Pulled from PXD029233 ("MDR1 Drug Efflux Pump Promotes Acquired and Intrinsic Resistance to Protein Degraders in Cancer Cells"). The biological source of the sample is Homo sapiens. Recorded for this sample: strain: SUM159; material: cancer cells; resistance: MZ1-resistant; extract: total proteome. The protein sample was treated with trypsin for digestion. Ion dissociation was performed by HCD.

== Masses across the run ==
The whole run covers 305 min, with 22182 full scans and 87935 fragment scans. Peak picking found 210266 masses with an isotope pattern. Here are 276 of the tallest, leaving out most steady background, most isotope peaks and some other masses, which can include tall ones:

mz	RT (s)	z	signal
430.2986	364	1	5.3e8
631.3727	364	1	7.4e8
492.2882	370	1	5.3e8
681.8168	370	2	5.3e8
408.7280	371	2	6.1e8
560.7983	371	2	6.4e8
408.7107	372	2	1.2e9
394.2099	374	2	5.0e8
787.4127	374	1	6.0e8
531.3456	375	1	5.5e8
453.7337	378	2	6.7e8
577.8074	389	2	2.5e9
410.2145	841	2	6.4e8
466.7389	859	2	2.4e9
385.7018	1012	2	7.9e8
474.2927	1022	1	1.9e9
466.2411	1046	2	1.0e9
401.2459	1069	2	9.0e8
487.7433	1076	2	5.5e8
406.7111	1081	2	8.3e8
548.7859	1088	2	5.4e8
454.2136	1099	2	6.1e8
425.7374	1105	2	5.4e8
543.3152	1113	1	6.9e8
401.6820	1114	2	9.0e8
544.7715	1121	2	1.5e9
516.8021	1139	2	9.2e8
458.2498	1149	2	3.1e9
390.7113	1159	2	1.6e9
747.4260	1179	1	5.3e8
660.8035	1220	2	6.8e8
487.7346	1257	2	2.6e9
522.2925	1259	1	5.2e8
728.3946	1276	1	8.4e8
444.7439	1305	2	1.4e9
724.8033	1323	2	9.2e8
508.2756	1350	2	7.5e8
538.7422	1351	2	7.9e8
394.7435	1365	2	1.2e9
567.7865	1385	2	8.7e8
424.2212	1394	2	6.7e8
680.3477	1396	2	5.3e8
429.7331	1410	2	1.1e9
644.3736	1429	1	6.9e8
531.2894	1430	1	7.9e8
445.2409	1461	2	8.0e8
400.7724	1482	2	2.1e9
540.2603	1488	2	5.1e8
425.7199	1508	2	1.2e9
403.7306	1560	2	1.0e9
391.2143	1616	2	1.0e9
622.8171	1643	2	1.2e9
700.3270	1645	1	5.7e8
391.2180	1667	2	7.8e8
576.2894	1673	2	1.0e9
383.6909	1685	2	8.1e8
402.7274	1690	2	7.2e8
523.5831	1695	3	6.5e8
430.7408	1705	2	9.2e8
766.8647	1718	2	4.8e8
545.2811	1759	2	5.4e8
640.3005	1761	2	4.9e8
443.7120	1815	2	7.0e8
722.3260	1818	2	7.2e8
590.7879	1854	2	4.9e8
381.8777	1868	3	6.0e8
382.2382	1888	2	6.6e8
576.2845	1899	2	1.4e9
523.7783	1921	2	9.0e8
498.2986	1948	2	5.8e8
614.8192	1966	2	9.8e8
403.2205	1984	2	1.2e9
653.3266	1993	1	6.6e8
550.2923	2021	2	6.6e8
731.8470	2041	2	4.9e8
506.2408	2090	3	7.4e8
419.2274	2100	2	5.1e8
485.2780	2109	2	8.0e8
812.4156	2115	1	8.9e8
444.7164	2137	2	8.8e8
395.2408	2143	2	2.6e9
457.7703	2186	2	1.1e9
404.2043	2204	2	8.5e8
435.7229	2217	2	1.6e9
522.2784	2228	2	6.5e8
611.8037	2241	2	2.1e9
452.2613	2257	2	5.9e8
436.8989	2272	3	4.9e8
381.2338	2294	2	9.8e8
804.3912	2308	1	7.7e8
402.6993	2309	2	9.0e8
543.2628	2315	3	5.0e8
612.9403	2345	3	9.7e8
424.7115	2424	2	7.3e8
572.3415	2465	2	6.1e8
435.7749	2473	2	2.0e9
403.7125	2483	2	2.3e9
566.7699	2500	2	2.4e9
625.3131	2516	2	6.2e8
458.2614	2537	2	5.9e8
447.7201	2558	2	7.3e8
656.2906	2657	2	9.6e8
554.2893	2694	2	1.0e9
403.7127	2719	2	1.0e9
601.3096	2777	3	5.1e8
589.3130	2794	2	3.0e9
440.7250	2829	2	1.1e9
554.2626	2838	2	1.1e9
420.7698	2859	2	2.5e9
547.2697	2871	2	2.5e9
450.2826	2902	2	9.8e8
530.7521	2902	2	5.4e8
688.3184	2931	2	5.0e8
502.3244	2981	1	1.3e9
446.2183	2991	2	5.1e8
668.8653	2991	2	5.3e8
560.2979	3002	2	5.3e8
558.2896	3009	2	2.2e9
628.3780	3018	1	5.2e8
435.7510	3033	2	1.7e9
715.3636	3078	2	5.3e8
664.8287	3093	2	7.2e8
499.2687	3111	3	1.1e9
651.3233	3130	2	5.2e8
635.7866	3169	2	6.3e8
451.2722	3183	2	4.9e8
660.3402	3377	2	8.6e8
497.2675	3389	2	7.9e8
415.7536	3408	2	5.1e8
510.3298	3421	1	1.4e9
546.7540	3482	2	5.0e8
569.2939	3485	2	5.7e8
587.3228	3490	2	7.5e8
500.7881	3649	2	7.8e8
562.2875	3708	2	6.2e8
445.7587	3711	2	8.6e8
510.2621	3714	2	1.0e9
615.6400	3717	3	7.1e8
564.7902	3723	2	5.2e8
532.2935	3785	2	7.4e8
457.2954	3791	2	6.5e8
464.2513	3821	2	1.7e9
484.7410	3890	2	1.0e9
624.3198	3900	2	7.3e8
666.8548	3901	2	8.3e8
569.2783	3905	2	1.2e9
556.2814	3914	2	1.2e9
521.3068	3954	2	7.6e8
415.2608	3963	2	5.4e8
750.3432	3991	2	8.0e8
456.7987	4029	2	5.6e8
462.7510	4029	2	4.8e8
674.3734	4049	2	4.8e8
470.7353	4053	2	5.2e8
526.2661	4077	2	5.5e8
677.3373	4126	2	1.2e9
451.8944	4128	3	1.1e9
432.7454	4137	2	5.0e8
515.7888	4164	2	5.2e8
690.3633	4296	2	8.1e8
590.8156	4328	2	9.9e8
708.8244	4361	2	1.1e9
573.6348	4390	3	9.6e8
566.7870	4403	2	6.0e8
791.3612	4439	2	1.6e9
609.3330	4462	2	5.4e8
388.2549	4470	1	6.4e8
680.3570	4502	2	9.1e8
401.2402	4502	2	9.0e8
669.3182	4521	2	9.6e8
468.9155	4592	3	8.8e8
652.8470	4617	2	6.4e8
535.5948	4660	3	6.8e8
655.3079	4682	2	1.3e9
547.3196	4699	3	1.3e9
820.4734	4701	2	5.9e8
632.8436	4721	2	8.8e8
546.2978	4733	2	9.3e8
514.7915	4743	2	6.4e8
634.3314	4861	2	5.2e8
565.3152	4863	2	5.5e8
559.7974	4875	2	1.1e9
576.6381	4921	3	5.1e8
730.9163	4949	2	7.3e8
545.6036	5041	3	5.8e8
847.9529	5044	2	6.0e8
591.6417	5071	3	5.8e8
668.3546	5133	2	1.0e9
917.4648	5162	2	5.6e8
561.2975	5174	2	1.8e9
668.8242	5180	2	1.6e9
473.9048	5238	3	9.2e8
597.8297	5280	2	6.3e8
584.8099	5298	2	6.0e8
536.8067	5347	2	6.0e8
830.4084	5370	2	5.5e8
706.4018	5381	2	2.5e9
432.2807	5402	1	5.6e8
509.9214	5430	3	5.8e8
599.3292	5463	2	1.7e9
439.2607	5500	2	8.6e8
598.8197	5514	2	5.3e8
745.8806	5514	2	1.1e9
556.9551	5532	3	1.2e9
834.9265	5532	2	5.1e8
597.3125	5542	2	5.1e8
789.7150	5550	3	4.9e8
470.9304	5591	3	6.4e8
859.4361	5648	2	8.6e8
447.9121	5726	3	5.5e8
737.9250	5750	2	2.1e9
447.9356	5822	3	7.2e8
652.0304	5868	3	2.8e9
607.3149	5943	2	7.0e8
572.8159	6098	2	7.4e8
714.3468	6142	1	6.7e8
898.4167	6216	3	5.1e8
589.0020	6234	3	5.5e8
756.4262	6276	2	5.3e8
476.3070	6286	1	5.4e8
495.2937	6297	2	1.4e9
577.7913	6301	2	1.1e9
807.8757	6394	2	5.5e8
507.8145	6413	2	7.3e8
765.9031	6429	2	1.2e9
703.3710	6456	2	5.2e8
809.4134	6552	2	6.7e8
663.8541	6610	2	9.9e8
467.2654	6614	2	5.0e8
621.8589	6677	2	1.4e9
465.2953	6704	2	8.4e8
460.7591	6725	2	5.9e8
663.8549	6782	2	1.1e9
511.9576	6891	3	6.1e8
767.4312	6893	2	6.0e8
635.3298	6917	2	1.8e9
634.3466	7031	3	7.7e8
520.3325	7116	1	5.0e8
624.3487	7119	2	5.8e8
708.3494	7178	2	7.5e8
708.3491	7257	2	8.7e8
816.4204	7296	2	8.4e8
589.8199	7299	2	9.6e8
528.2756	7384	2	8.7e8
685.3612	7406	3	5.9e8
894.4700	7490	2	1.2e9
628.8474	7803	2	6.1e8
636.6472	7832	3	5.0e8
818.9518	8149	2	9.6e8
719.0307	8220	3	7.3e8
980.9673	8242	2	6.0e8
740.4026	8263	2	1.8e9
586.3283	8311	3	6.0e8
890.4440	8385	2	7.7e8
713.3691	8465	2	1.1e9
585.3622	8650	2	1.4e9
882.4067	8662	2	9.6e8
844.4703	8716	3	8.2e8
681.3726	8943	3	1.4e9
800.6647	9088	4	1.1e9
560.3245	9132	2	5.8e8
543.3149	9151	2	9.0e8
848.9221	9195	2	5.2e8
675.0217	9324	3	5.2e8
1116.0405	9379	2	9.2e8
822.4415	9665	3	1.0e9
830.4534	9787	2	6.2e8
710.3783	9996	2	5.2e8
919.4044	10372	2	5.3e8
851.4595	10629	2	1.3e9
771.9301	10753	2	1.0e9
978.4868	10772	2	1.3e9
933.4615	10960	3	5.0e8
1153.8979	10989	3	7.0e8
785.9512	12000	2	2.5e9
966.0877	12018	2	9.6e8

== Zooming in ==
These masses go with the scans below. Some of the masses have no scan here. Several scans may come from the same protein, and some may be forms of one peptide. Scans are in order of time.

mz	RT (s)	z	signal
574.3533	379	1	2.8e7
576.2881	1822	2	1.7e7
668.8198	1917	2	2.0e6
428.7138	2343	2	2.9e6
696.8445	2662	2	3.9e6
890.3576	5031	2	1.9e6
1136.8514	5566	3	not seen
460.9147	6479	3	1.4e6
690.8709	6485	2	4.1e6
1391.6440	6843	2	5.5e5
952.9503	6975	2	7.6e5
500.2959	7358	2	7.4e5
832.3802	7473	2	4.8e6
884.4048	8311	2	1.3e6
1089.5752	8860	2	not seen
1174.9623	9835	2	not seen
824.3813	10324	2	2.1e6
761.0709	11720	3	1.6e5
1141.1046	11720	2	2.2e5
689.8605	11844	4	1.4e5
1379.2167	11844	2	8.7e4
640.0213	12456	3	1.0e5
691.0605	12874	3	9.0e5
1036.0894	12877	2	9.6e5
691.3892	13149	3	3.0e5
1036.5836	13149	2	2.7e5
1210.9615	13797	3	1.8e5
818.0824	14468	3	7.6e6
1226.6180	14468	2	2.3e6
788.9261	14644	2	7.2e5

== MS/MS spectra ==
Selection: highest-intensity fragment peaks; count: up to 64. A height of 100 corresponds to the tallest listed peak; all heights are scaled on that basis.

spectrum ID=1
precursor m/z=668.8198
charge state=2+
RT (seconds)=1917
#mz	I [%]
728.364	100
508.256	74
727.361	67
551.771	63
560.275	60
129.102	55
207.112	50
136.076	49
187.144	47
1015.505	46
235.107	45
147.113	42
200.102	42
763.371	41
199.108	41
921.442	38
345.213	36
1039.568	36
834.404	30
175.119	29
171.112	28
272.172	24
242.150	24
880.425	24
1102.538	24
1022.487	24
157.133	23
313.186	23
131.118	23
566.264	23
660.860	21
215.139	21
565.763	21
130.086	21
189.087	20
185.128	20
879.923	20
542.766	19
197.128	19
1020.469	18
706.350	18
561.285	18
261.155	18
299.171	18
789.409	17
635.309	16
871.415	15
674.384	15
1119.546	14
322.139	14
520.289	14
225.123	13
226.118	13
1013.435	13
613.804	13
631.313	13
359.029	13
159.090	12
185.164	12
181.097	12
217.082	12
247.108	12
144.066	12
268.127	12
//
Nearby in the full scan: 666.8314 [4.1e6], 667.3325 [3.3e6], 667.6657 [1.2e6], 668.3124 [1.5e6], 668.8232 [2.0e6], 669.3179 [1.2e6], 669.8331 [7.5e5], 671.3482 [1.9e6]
Sequence: AYSPEDLEERK 0.90
Matched peaks: y8++ at 508.256 | y9++ at 551.771 | y1-H2O at 129.102 | a2 at 207.112 | Imm-Y at 136.076 | y8 at 1015.505 | b2 at 235.107 | y1 at 147.113 | y9 at 1102.538 | y1-NH3 at 130.086 | y9-H2O++ at 542.766 | y6 at 789.409 | y5 at 674.384 | b3 at 322.139

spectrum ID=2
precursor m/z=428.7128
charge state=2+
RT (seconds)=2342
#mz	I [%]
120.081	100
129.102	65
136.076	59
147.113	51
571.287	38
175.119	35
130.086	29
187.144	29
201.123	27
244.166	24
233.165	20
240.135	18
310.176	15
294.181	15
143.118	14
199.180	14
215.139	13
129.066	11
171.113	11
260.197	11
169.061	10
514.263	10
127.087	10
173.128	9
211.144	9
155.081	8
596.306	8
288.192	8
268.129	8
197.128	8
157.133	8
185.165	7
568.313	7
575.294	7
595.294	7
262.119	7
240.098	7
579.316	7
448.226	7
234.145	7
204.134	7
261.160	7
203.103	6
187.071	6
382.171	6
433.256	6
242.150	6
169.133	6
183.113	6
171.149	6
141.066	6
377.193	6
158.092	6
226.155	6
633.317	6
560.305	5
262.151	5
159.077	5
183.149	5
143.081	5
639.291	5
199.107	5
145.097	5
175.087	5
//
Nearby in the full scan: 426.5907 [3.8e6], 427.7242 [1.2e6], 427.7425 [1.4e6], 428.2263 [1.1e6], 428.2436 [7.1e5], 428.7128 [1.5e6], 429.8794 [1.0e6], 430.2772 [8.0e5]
Sequence: EGVGGFYK 0.99
Matched peaks: Imm-F at 120.081 | y1-H2O at 129.102 | Imm-Y at 136.076 | y1 at 147.113 | y5 at 571.287 | y1-NH3 at 130.086 | y2 at 310.176 | b2-H2O at 169.061 | y4 at 514.263 | b3-H2O at 268.129 | int(GGF) at 262.119 | b2 at 187.071 | b5-H2O at 382.171 | a2 at 159.077

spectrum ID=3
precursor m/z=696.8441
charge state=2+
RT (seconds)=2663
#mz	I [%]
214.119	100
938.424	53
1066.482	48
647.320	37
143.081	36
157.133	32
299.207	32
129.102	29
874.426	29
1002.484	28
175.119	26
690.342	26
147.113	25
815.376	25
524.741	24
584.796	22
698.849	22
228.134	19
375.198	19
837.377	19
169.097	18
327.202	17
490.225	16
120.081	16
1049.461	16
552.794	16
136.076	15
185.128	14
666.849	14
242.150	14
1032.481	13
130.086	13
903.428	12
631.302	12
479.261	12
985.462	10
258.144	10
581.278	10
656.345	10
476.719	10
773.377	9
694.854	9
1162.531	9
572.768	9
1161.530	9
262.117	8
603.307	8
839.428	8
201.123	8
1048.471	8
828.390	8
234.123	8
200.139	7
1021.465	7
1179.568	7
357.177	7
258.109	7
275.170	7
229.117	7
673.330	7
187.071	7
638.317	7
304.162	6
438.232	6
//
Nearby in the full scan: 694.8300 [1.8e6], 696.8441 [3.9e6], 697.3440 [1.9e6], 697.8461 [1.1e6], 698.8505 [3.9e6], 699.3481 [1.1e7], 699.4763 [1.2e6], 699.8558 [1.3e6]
Sequence: AAAIQTM(ox)SLDAER 0.99
Matched peaks: b3 at 214.119 | y8 at 938.424 | y9 at 1066.482 | b2 at 143.081 | int(AI-CO) at 157.133 | a4 at 299.207 | y8-CH4SO at 874.426 | y9-CH4SO at 1002.484 | y1 at 175.119 | y6 at 690.342 | y9-H2O++ at 524.741 | y3 at 375.198 | y7 at 837.377 | b4 at 327.202 | y4 at 490.225 | y9-NH3 at 1049.461 | int(AI) at 185.128 | int(IQ) at 242.150 | y10-H2O++ at 581.278 | y7-CH4SO at 773.377 | y10-NH3 at 1162.531 | y5 at 603.307 | int(SL) at 201.123 | y9-H2O at 1048.471 | y10 at 1179.568 | int(LD) at 229.117 | int(DA) at 187.071 | y2 at 304.162 | b5-NH3 at 438.232

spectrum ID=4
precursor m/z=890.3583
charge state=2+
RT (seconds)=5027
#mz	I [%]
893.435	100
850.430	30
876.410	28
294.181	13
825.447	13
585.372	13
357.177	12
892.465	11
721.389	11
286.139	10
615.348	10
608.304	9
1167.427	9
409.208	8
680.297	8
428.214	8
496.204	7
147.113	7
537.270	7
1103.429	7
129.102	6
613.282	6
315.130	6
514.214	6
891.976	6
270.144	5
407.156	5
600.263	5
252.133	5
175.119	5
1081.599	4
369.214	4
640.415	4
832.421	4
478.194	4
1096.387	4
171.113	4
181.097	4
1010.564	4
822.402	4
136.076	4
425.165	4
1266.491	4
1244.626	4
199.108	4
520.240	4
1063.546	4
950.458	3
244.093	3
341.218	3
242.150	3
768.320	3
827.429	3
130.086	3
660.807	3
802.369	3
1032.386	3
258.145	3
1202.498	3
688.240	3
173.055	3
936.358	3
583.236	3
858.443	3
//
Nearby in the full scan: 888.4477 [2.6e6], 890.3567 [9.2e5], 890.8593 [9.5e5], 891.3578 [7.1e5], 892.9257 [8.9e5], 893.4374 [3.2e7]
Sequence: EDPTAVAC(cam)TFSC(cam)M(ox)M(ox)K 0.90
Matched peaks: y9 at 1167.427 | b5-H2O at 496.204 | y1 at 147.113 | y9-CH4SO at 1103.429 | y1-H2O at 129.102 | b6 at 613.282 | b5 at 514.214 | y8 at 1096.387 | b4-H2O at 425.165 | y10 at 1266.491 | y13++ at 768.320 | y1-NH3 at 130.086 | y8-CH4SO at 1032.386 | y10-CH4SO at 1202.498 | y5 at 688.240 | y7 at 936.358

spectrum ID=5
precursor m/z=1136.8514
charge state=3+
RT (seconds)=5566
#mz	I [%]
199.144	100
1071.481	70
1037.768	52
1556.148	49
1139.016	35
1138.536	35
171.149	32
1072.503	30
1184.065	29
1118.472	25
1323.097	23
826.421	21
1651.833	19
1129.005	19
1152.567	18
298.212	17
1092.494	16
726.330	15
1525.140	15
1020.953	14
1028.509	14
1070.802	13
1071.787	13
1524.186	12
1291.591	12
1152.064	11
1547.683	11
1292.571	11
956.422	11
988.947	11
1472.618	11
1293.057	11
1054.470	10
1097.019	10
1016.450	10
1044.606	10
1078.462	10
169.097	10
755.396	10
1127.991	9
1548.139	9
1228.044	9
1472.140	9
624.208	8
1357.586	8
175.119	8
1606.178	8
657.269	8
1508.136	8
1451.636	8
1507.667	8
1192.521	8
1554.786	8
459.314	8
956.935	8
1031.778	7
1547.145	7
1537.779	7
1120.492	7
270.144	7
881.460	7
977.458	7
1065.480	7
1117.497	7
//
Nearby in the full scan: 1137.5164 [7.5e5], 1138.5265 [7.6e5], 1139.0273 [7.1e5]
Sequence: VVVPATEEEAEVDEFPTDGEM(ox)SAQEEDRRK 0.90
Matched peaks: b2 at 199.144 | y27++ at 1556.148 | a2 at 171.149 | b3 at 298.212 | y12++ at 726.330 | y17++ at 1020.953 | y28+++ at 1070.802 | y27-NH3++ at 1547.683 | y22++ at 1292.571 | y16++ at 956.422 | y17-CH4SO++ at 988.947 | y18++ at 1078.462 | y19++ at 1127.991 | y21++ at 1228.044 | y25++ at 1472.140 | int(PATEEE) at 657.269 | y12 at 1451.636 | y26++ at 1507.667 | y20++ at 1192.521 | y3 at 459.314 | y27-H2O++ at 1547.145 | int(PAT) at 270.144

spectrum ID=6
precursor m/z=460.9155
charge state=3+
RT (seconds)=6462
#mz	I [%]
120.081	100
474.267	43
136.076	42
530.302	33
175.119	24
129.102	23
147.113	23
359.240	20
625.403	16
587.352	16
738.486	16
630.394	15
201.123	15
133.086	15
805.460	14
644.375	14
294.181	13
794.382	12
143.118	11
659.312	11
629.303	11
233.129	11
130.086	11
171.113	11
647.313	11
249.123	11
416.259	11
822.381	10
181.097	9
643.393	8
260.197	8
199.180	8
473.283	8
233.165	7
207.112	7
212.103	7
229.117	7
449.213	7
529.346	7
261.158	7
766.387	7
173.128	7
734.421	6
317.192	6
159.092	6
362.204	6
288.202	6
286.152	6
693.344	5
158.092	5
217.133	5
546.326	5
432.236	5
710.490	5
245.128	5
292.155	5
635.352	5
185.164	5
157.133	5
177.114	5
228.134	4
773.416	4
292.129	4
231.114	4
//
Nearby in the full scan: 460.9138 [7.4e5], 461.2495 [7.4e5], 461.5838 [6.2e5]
Sequence: ERYPTFIDALR 0.99
Matched peaks: Imm-F at 120.081 | y4 at 474.267 | Imm-Y at 136.076 | y1 at 175.119 | y3 at 359.240 | y5 at 587.352 | int(ID-CO) at 201.123 | y5++ at 294.181 | b6 at 794.382 | b5-H2O at 629.303 | b5 at 647.313 | int(TF) at 249.123 | int(FI-CO) at 233.165 | int(ID) at 229.117 | b3 at 449.213 | int(FI) at 261.158 | a6 at 766.387 | y6 at 734.421 | int(TFI) at 362.204 | y2 at 288.202 | b2 at 286.152 | y1-NH3 at 158.092 | int(TF-H2O) at 231.114

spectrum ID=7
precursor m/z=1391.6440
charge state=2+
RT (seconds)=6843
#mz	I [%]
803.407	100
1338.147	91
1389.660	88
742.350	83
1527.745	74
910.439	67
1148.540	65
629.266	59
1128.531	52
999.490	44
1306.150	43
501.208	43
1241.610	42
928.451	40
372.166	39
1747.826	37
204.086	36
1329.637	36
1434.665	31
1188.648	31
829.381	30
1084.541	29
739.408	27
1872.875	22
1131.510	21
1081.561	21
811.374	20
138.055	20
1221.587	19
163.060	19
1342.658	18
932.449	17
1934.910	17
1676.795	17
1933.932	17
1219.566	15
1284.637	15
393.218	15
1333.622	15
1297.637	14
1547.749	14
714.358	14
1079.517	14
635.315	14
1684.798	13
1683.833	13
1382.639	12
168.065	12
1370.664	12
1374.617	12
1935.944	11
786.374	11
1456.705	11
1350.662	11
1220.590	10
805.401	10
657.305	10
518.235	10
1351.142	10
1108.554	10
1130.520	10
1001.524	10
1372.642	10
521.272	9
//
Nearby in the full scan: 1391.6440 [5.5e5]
Sequence: no peptide assigned

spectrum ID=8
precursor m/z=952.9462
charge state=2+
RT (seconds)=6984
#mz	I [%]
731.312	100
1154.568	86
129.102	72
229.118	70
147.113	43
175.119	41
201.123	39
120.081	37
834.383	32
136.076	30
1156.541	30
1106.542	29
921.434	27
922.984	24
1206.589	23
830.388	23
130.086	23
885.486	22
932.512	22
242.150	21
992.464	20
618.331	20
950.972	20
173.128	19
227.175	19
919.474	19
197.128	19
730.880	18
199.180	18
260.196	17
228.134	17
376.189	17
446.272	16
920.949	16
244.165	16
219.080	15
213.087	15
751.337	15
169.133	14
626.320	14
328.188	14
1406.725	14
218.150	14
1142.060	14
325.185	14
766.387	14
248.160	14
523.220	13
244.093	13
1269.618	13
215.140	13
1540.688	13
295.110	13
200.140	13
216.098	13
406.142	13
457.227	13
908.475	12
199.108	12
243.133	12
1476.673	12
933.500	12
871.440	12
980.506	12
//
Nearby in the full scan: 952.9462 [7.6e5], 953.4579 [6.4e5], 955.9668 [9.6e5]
Sequence: VEVEFM(ox)PVQVPNDEEK 0.90
Matched peaks: y6 at 731.312 | y10 at 1154.568 | y1-H2O at 129.102 | b2 at 229.118 | y1 at 147.113 | a2 at 201.123 | Imm-F at 120.081 | y7 at 830.388 | y1-NH3 at 130.086 | int(VEF) at 376.189 | precursor-CH4SO++ at 920.949 | b6 at 751.337 | b3 at 328.188 | int(PVQ) at 325.185 | int(VEFM(ox)) at 523.220 | b4 at 457.227

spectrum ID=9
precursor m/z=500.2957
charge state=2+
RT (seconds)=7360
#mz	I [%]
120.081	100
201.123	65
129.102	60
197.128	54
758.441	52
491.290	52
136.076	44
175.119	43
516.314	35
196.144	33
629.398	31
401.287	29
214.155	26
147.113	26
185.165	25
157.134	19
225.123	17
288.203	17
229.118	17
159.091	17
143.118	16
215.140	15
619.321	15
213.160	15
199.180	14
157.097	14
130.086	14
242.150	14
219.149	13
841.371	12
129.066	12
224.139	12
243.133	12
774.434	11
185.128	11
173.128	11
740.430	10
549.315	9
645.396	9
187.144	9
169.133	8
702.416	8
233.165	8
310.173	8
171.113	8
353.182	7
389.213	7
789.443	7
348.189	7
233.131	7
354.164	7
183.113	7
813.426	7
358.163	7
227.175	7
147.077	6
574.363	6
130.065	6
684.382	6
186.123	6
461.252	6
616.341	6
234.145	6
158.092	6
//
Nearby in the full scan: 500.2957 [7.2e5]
Sequence: QIELDLLR 0.99
Matched peaks: y6 at 758.441 | precursor-H2O++ at 491.290 | y1 at 175.119 | y4 at 516.314 | y5 at 629.398 | y3 at 401.287 | a2 at 214.155 | b2-NH3 at 225.123 | y2 at 288.203 | b2 at 242.150 | b2-H2O at 224.139 | y6-H2O at 740.430 | b3-H2O at 353.182 | b3-NH3 at 354.164 | int(ELD) at 358.163 | y1-NH3 at 158.092

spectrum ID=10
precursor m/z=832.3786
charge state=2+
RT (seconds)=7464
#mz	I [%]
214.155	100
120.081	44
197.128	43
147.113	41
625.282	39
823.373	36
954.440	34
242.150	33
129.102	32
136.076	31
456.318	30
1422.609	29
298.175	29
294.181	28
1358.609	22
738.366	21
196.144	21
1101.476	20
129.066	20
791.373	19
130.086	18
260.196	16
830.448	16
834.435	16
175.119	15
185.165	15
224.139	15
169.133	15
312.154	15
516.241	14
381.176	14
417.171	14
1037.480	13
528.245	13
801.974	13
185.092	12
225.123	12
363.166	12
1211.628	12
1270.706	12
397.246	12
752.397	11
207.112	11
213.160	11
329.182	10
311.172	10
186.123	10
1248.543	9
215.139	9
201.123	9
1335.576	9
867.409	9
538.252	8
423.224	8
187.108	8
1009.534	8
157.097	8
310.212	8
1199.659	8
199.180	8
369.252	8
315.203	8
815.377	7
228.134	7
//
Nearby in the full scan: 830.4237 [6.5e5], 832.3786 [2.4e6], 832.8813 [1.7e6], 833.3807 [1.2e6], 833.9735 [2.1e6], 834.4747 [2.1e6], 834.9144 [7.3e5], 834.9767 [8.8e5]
Sequence: QISSFM(ox)SEISDEFK 0.99
Matched peaks: a2 at 214.155 | Imm-F at 120.081 | y1 at 147.113 | y5 at 625.282 | precursor-H2O++ at 823.373 | y8 at 954.440 | b2 at 242.150 | y1-H2O at 129.102 | y12 at 1422.609 | y2 at 294.181 | y12-CH4SO at 1358.609 | y6 at 738.366 | y9 at 1101.476 | y1-NH3 at 130.086 | b2-H2O at 224.139 | b3-NH3 at 312.154 | y9-CH4SO at 1037.480 | b2-NH3 at 225.123 | b3 at 329.182 | b3-H2O at 311.172 | y10 at 1248.543 | int(IS) at 201.123 | y11 at 1335.576 | y7 at 867.409 | y4 at 538.252 | y3 at 423.224

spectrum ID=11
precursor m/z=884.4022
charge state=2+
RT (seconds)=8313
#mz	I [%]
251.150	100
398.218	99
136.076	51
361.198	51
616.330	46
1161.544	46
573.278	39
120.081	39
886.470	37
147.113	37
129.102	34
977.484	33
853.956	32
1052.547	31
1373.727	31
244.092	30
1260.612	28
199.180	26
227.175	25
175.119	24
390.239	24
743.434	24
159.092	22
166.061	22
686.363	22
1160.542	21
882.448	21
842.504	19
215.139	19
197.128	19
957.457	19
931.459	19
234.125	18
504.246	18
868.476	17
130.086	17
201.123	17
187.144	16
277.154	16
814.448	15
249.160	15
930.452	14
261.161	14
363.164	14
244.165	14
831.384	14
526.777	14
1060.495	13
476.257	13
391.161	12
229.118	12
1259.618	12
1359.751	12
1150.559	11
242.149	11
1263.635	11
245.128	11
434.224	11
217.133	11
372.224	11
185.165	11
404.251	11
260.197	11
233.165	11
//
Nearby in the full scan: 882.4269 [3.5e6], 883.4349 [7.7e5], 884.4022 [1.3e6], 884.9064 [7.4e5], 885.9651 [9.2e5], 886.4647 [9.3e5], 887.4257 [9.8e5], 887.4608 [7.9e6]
Sequence: ENGTM(ox)EIYQLPDWR 0.90
Matched peaks: Imm-Y at 136.076 | y2 at 361.198 | y4 at 573.278 | y7 at 977.484 | b2 at 244.092 | y1 at 175.119 | Imm-W at 159.092 | y5 at 686.363

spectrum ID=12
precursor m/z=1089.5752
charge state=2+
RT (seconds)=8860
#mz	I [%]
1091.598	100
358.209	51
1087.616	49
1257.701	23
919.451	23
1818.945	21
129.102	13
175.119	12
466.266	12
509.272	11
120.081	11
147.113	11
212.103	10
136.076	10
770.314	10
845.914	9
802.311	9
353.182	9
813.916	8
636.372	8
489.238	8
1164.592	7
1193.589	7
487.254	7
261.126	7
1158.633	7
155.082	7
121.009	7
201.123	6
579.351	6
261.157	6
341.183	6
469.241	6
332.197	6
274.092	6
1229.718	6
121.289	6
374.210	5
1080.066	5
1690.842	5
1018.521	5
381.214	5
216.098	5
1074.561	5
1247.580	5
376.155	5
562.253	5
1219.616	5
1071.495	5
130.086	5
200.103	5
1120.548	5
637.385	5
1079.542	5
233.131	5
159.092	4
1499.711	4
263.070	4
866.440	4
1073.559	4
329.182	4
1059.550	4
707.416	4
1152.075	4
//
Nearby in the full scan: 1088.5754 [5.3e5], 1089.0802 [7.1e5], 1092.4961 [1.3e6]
Sequence: FRLPPGEYVVVPSTFEPNK isolated at M+2 0.90
Matched peaks: y3 at 358.209 | b11 at 1257.701 | y8 at 919.451 | b16 at 1818.945 | y1-H2O at 129.102 | Imm-F at 120.081 | y1 at 147.113 | Imm-Y at 136.076 | y4 at 487.254 | b10 at 1158.633 | y2 at 261.157 | y3-NH3 at 341.183 | y4-H2O at 469.241 | precursor-NH3++ at 1080.066 | y9 at 1018.521 | int(PSTFE) at 562.253 | y1-NH3 at 130.086

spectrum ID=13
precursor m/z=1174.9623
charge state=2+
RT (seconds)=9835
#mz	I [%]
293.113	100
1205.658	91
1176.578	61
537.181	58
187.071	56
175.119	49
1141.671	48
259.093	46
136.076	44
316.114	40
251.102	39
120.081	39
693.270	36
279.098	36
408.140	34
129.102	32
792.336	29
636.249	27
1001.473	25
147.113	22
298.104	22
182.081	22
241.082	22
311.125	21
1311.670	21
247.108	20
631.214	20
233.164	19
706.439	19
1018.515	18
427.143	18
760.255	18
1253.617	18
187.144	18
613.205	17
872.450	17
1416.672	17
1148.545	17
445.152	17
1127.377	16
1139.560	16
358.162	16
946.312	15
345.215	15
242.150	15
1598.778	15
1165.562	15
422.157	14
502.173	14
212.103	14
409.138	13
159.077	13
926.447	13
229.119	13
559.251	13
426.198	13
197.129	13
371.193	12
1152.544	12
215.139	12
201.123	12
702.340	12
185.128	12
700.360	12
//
Sequence: DYEEVGVDSVEGEGEEEGEEY 0.90
Matched peaks: y2-H2O at 293.113 | b4 at 537.181 | Imm-Y at 136.076 | int(EGE) at 316.114 | a2 at 251.102 | b6 at 693.270 | b2 at 279.098 | b3 at 408.140 | b7 at 792.336 | b5 at 636.249 | int(EGE-H2O) at 298.104 | y1 at 182.081 | y2 at 311.125 | int(EEV) at 358.162 | y3-H2O at 422.157 | int(VGVD) at 371.193

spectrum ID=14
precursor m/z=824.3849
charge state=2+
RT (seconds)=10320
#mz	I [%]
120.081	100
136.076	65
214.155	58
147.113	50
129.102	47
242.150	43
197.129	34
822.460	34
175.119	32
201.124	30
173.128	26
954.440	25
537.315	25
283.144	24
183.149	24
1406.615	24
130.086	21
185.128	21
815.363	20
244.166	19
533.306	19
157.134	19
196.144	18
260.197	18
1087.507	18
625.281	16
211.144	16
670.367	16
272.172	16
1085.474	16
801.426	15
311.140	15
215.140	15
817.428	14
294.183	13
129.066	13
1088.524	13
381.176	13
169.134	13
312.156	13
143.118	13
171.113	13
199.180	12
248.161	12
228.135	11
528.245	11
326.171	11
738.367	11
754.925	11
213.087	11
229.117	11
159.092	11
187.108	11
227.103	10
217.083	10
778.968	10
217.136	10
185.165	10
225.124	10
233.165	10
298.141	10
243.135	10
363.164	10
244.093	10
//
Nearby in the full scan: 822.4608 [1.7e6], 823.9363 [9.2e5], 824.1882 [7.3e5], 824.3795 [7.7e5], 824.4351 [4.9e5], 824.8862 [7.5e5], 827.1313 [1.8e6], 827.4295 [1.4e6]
Relative to scan 10, the neutral mass is about 15.99 Da lighter. The peaks in common include that scan's b2, y1, y2, y5, y6 and y8. Moved by the same mass: that scan's y9 to 1085.474, y12 to 1406.615.
Sequence: QISSFMSEISDEFK 0.99
Matched peaks: Imm-F at 120.081 | a2 at 214.155 | y1 at 147.113 | y1-H2O at 129.102 | b2 at 242.150 | y8 at 954.440 | y12 at 1406.615 | y1-NH3 at 130.086 | y5 at 625.281 | y9 at 1085.474 | y2 at 294.183 | b3-NH3 at 312.156 | y6 at 738.367 | b2-NH3 at 225.124

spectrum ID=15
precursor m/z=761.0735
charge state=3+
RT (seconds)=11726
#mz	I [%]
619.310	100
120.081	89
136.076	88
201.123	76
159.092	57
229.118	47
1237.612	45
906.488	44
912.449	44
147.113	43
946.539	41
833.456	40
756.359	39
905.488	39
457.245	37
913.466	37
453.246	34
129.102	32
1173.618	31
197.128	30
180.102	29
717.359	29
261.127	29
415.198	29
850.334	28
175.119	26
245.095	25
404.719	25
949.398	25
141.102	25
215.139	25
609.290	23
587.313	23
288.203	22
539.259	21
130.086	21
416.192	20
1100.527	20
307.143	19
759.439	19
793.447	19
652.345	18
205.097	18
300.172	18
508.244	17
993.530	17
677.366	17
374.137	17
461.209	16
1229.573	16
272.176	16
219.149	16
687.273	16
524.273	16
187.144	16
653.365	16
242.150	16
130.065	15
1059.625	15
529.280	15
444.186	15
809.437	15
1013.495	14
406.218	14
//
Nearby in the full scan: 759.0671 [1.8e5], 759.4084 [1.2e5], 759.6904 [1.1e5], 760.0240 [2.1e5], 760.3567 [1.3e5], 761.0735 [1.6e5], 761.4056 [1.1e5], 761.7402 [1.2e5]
Sequence: LM(ox)ISAGQLTLPM(ox)EAGLVEFTK 0.90
Matched peaks: y11++ at 619.310 | Imm-F at 120.081 | y11 at 1237.612 | y1 at 147.113 | y1-H2O at 129.102 | y11-CH4SO at 1173.618 | b2-CH4SO at 197.128 | b7 at 717.359 | b2 at 261.127 | y11-CH4SO++ at 587.313 | y1-NH3 at 130.086 | y7 at 793.447 | y9 at 993.530 | int(PM(ox)E) at 374.137 | y4 at 524.273 | b7-CH4SO at 653.365 | int(AGL) at 242.150

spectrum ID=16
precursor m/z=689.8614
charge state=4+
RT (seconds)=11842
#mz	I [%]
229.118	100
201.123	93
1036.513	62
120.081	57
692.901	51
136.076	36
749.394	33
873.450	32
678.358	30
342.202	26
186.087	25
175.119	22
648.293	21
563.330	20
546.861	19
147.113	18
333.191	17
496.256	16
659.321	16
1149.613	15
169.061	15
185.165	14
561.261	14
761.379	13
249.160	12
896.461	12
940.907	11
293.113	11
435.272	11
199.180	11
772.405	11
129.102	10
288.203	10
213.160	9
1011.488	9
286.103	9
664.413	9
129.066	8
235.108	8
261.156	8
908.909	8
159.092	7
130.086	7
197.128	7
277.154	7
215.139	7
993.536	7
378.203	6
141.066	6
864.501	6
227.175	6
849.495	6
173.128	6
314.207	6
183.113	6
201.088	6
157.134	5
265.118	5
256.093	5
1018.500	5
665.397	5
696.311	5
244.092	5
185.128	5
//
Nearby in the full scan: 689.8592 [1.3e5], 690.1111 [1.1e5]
Sequence: DM(ox)ETIGFAVYEVPPELVGQPAVHLK isolated at M+1 0.45
Matched peaks: Imm-F at 120.081 | y13++ at 692.901 | Imm-Y at 136.076 | y1 at 147.113 | y1-H2O at 129.102 | y6 at 664.413 | y1-NH3 at 130.086 | y8 at 849.495

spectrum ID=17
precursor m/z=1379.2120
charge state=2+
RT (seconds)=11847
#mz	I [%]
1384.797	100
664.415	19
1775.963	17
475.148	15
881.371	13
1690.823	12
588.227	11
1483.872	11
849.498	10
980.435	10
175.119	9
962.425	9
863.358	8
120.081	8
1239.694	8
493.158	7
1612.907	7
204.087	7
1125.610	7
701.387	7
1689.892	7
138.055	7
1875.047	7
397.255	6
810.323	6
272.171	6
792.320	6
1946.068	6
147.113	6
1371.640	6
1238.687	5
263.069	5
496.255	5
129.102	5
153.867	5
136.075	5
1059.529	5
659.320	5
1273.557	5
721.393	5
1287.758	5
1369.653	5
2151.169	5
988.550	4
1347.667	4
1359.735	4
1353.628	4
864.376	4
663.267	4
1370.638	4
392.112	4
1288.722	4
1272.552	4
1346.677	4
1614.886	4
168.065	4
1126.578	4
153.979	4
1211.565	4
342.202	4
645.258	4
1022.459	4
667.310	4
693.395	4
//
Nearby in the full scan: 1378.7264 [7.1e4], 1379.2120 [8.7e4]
Sequence: DM(ox)ETIGFAVYEVPPELVGQPAVHLK isolated at M+2 0.99
Matched peaks: y13 at 1384.797 | y6 at 664.415 | y16 at 1775.963 | b4-H2O at 475.148 | b8 at 881.371 | b5-H2O at 588.227 | y14 at 1483.872 | y8 at 849.498 | b9 at 980.435 | b9-H2O at 962.425 | b8-H2O at 863.358 | Imm-F at 120.081 | b4 at 493.158 | y15 at 1612.907 | y17 at 1875.047 | y3 at 397.255 | b7 at 810.323 | b7-H2O at 792.320 | y18 at 1946.068 | y1 at 147.113 | b12 at 1371.640 | b2 at 263.069 | y1-H2O at 129.102 | Imm-Y at 136.075 | b11 iso1 at 1273.557 | y12 at 1287.758 | b12-H2O at 1353.628 | b6 at 663.267 | b3 at 392.112 | b11 at 1272.552 | int(ELV) at 342.202 | b6-H2O at 645.258

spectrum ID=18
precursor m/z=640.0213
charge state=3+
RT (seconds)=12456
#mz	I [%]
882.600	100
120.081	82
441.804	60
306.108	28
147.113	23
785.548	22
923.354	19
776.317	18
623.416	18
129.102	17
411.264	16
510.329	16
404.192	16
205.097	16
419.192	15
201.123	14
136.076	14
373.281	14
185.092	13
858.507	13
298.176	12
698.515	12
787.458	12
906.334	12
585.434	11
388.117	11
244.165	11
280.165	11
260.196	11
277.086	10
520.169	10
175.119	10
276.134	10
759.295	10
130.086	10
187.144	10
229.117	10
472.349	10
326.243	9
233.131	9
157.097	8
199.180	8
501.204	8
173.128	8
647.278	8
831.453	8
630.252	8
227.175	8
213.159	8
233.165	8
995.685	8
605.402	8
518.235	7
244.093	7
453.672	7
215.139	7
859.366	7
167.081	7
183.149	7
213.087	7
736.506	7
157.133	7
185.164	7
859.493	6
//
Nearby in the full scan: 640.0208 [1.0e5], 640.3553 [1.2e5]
Sequence: FGAQNEEM(ox)LPSILVLLK 0.90
Matched peaks: y8 at 882.600 | Imm-F at 120.081 | y8++ at 441.804 | y1 at 147.113 | y7 at 785.548 | b8 at 923.354 | b7 at 776.317 | int(PSILVL) at 623.416 | y1-H2O at 129.102 | int(PSILV) at 510.329 | b4 at 404.192 | b2 at 205.097 | int(SI) at 201.123 | y3 at 373.281 | int(PS) at 185.092 | int(LPS) at 298.176 | y6 at 698.515 | b8-NH3 at 906.334 | y5 at 585.434 | int(LPS-H2O) at 280.165 | y2 at 260.196 | int(EM(ox)) at 277.086 | int(NEEM(ox)) at 520.169 | b3 at 276.134 | b7-NH3 at 759.295 | y1-NH3 at 130.086 | y3++ at 187.144 | y4 at 472.349 | int(ILV) at 326.243 | int(PS-CO) at 157.097 | int(IL-CO) at 199.180 | b5-NH3 at 501.204 | int(SI-CO) at 173.128 | b6 at 647.278 | b6-NH3 at 630.252 | int(IL) at 227.175 | int(LV) at 213.159 | y9 at 995.685 | b5 at 518.235 | int(NE) at 244.093 | int(PS-H2O) at 167.081 | int(LV-CO) at 185.164

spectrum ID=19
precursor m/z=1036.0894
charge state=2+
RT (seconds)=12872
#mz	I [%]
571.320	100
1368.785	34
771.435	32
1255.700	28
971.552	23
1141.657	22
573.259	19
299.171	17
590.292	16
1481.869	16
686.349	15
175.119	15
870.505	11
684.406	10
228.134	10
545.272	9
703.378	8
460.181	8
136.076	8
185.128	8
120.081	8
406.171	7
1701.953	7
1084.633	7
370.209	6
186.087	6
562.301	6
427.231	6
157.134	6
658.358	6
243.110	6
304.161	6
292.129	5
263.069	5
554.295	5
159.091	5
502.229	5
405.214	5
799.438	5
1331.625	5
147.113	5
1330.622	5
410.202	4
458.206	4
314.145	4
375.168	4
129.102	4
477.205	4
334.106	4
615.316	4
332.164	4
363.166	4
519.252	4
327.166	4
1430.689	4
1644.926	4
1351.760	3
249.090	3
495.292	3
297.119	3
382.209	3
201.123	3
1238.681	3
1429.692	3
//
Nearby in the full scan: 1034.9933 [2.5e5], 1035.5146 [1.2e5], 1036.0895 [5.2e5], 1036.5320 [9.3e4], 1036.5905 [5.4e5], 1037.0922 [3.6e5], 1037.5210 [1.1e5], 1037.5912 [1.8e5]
Sequence: ALNAGYILNGLTVSIPGLER 0.90
Matched peaks: y5 at 571.320 | y13 at 1368.785 | y7 at 771.435 | y12 at 1255.700 | y9 at 971.552 | y11 at 1141.657 | b3 at 299.171 | b6 at 590.292 | y14 at 1481.869 | b7-NH3 at 686.349 | y1 at 175.119 | y8 at 870.505 | y6 at 684.406 | int(LN) at 228.134 | b7 at 703.378 | Imm-Y at 136.076 | b2 at 185.128 | int(NAGY) at 406.171 | y16 at 1701.953 | y10 at 1084.633 | b4 at 370.209 | int(NA) at 186.087 | a6 at 562.301 | b5 at 427.231 | a2 at 157.134 | int(NAG) at 243.110 | y2 at 304.161 | int(AGY) at 292.129 | y5-NH3 at 554.295 | int(AGYI) at 405.214 | b8-NH3 at 799.438 | b5-NH3 at 410.202 | y15 at 1644.926 | y13-NH3 at 1351.760 | int(TV) at 201.123 | y12-NH3 at 1238.681

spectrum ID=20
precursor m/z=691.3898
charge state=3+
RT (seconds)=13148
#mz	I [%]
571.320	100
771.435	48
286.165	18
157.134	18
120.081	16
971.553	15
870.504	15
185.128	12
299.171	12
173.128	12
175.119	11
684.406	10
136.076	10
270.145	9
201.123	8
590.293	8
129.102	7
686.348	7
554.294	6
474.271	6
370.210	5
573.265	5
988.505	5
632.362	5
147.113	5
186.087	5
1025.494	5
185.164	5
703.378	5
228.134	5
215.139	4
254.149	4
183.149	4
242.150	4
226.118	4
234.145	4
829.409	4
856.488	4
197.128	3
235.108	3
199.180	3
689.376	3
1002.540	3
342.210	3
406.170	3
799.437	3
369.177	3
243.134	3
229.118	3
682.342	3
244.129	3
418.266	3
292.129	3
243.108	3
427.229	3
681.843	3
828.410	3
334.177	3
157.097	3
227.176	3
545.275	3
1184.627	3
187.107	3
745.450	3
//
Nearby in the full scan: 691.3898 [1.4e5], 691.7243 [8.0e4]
Compared with scan 19, this peptide measures about 0.98 Da heavier. Shared peaks include scan 19's b6, b7, y1, y5, y6, y7, y8 and y9.
Sequence: ALNAGYILN(deam)GLTVSIPGLER 0.95
Matched peaks: y5 at 571.320 | y7 at 771.435 | y5++ at 286.165 | a2 at 157.134 | y9 at 971.553 | y8 at 870.504 | b2 at 185.128 | b3 at 299.171 | int(TV-CO) at 173.128 | y1 at 175.119 | y6 at 684.406 | Imm-Y at 136.076 | int(TV) at 201.123 | b6 at 590.293 | b7-NH3 at 686.348 | y5-NH3 at 554.294 | y4 at 474.271 | b4 at 370.210 | b6-NH3 at 573.265 | b10 at 988.505 | int(NA) at 186.087 | b7 at 703.378 | int(LN) at 228.134 | int(LT) at 215.139 | int(LT-H2O) at 197.128 | int(IL-CO) at 199.180 | int(NAGY) at 406.170 | b8-NH3 at 799.437 | int(LE) at 243.134 | int(LN(deam)) at 229.118 | int(AGY) at 292.129 | int(NAG) at 243.108 | b5 at 427.229 | int(GYI) at 334.177 | int(IL) at 227.176 | b12-H2O at 1184.627 | int(VS) at 187.107

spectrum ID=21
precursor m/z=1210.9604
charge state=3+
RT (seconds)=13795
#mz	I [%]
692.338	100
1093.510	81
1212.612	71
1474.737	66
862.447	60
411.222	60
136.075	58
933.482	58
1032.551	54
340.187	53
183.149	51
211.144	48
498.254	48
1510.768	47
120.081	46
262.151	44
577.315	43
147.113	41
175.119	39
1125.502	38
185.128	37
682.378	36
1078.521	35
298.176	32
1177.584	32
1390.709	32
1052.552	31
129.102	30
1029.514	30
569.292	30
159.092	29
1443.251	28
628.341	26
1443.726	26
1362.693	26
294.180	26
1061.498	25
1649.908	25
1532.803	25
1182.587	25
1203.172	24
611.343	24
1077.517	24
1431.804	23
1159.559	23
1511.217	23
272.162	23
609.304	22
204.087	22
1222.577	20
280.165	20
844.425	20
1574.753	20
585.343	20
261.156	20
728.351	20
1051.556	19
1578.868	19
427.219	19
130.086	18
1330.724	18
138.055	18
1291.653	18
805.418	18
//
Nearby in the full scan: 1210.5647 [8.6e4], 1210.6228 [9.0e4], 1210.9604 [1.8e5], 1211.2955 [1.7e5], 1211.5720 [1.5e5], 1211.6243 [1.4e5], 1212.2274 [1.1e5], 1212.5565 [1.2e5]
Sequence: IASPLEAPVFVAAPHSTFFDGIAC(cam)VVAGLPSM(ox)VSR isolated at M+1 0.90
Matched peaks: y6 at 692.338 | y28++ at 1474.737 | y8 at 862.447 | int(PLEA) at 411.222 | y9 at 933.482 | y10 at 1032.551 | int(PLE) at 340.187 | Imm-F at 120.081 | y2 at 262.151 | y1 at 175.119 | b2 at 185.128 | b7 at 682.378 | int(SPL) at 298.176 | y6-CH4SO at 628.341 | y13 at 1362.693 | y15 at 1532.803 | y22++ at 1182.587 | b6 at 611.343 | b3 at 272.162 | int(SPL-H2O) at 280.165 | y8-H2O at 844.425 | int(PVFVAA) at 585.343 | int(SPLE) at 427.219 | y12 at 1291.653 | y7 at 805.418

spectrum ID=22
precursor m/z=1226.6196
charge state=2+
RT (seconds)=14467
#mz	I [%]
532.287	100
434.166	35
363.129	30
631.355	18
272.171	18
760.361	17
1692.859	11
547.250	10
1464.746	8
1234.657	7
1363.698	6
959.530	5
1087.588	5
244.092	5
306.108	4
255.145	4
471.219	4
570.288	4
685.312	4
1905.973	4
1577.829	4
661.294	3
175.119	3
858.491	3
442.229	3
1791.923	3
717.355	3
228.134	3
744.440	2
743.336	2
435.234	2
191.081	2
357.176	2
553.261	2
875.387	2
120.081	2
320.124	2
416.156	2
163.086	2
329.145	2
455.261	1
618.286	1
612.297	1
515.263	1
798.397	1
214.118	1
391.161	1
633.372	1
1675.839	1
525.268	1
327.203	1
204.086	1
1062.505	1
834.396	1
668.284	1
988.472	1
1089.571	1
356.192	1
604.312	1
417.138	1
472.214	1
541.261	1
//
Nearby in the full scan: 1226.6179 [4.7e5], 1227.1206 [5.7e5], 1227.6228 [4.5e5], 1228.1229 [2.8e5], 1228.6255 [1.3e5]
Sequence: (carb)-FDGALNVDLTEFQTNLVPYPR 0.90
Matched peaks: y4 at 532.287 | b4 at 434.166 | b3 at 363.129 | y5 at 631.355 | y2 at 272.171 | b7 at 760.361 | y14 at 1692.859 | b5 at 547.250 | y12 at 1464.746 | y10 at 1234.657 | y11 at 1363.698 | y8 at 959.530 | y9 at 1087.588 | int(DGA) at 244.092 | b2 at 306.108 | y2-NH3 at 255.145 | y16 at 1905.973 | y13 at 1577.829 | b6 at 661.294 | y1 at 175.119 | int(LNVD) at 442.229 | y15 at 1791.923 | int(LN) at 228.134 | y6 at 744.440 | b7-NH3 at 743.336 | y3 at 435.234 | b1 at 191.081 | int(DGAL) at 357.176 | b8 at 875.387 | Imm-F at 120.081 | b4-H2O at 416.156 | a1 at 163.086 | int(NVD) at 329.145 | y4-NH3 at 515.263 | int(NV) at 214.118 | y14-NH3 at 1675.839 | int(LNV) at 327.203 | b9 at 988.472 | int(GALN) at 356.192

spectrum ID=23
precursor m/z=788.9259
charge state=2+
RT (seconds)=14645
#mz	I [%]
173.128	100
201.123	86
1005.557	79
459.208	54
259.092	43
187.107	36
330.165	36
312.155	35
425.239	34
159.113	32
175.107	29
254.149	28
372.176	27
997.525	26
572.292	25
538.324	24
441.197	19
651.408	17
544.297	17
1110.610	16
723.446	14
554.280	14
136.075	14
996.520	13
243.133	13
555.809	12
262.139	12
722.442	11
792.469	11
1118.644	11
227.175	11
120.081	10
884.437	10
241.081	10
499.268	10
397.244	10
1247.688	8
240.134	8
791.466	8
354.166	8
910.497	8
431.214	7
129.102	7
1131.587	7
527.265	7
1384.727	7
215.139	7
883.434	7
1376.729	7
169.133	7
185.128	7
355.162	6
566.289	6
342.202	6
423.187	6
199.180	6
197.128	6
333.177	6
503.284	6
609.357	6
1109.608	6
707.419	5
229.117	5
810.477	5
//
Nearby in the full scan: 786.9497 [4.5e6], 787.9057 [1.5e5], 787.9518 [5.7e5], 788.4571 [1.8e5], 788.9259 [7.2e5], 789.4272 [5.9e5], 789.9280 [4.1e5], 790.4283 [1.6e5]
Sequence: unidentified

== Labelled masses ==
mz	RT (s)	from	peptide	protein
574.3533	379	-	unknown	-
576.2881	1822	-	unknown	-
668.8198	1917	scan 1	AYSPEDLEERK	GEMIN6
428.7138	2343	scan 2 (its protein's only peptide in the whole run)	EGVGGFYK	SLC25A32 (rests on one peptide)
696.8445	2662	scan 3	AAAIQTM(ox)SLDAER	SEMA7A
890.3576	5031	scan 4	EDPTAVAC(cam)TFSC(cam)M(ox)M(ox)K	COPG1
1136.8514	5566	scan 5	VVVPATEEEAEVDEFPTDGEM(ox)SAQEEDRRK	PES1
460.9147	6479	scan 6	ERYPTFIDALR	PES1
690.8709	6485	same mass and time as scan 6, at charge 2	ERYPTFIDALR	PES1
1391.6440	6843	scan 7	unknown	-
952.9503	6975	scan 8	VEVEFM(ox)PVQVPNDEEK	LPCAT2
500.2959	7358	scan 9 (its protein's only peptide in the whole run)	QIELDLLR	TBC1D2B (rests on one peptide)
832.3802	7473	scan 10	QISSFM(ox)SEISDEFK	COPG1
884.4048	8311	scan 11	ENGTM(ox)EIYQLPDWR	CPSF1
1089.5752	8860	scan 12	FRLPPGEYVVVPSTFEPNK isolated at M+2	CAPN1
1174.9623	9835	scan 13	DYEEVGVDSVEGEGEEEGEEY	TUBA1A (or a close relative)
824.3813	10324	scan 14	QISSFMSEISDEFK	COPG1
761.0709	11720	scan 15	LM(ox)ISAGQLTLPM(ox)EAGLVEFTK	LPCAT2
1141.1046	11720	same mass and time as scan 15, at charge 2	LM(ox)ISAGQLTLPM(ox)EAGLVEFTK	LPCAT2
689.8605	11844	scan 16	DM(ox)ETIGFAVYEVPPELVGQPAVHLK isolated at M+1 (only a guess)	CAPN1, if the peptide is right
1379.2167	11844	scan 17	DM(ox)ETIGFAVYEVPPELVGQPAVHLK isolated at M+2	CAPN1
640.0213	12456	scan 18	FGAQNEEM(ox)LPSILVLLK	COPG1
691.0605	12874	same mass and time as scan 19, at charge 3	ALNAGYILNGLTVSIPGLER	COPG1
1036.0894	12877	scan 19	ALNAGYILNGLTVSIPGLER	COPG1
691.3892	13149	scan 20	ALNAGYILN(deam)GLTVSIPGLER	COPG1
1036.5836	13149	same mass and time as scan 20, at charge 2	ALNAGYILN(deam)GLTVSIPGLER	COPG1
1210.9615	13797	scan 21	IASPLEAPVFVAAPHSTFFDGIAC(cam)VVAGLPSM(ox)VSR isolated at M+1	LPCAT2
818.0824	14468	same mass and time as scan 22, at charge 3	(carb)-FDGALNVDLTEFQTNLVPYPR	TUBA1A (or a close relative)
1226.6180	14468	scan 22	(carb)-FDGALNVDLTEFQTNLVPYPR	TUBA1A (or a close relative)
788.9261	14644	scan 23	unknown	-

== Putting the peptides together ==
- Scans 4, 10, 14, 18, 19 and 20: 4 peptides of Coatomer subunit gamma-1 (COPG1, Q9Y678). These scans cover residues 363-376, 498-514, 541-560 and 715-729 of its 874 residues.
- Scans 5 and 6: 2 peptides of Pescadillo homolog (PES1, O00541). These scans cover residues 122-132 and 286-315 of its 588 residues.
- Scans 8, 15 and 21: 3 peptides of Lysophosphatidylcholine acyltransferase 2 (LPCAT2, Q7L5N7). These scans cover residues 132-166, 281-296 and 328-348 of its 544 residues.
- Scans 12 and 17: 2 peptides of Calpain-1 catalytic subunit (CAPN1, P07384). These scans cover residues 437-461 and 487-505 of its 714 residues. Scan 16 may belong here too.
- Scans 13 and 22: 2 peptides of Tubulin alpha-1A chain (TUBA1A, Q71U36). These scans cover residues 244-264 and 431-451 of its 451 residues. Each could also come from a close relative.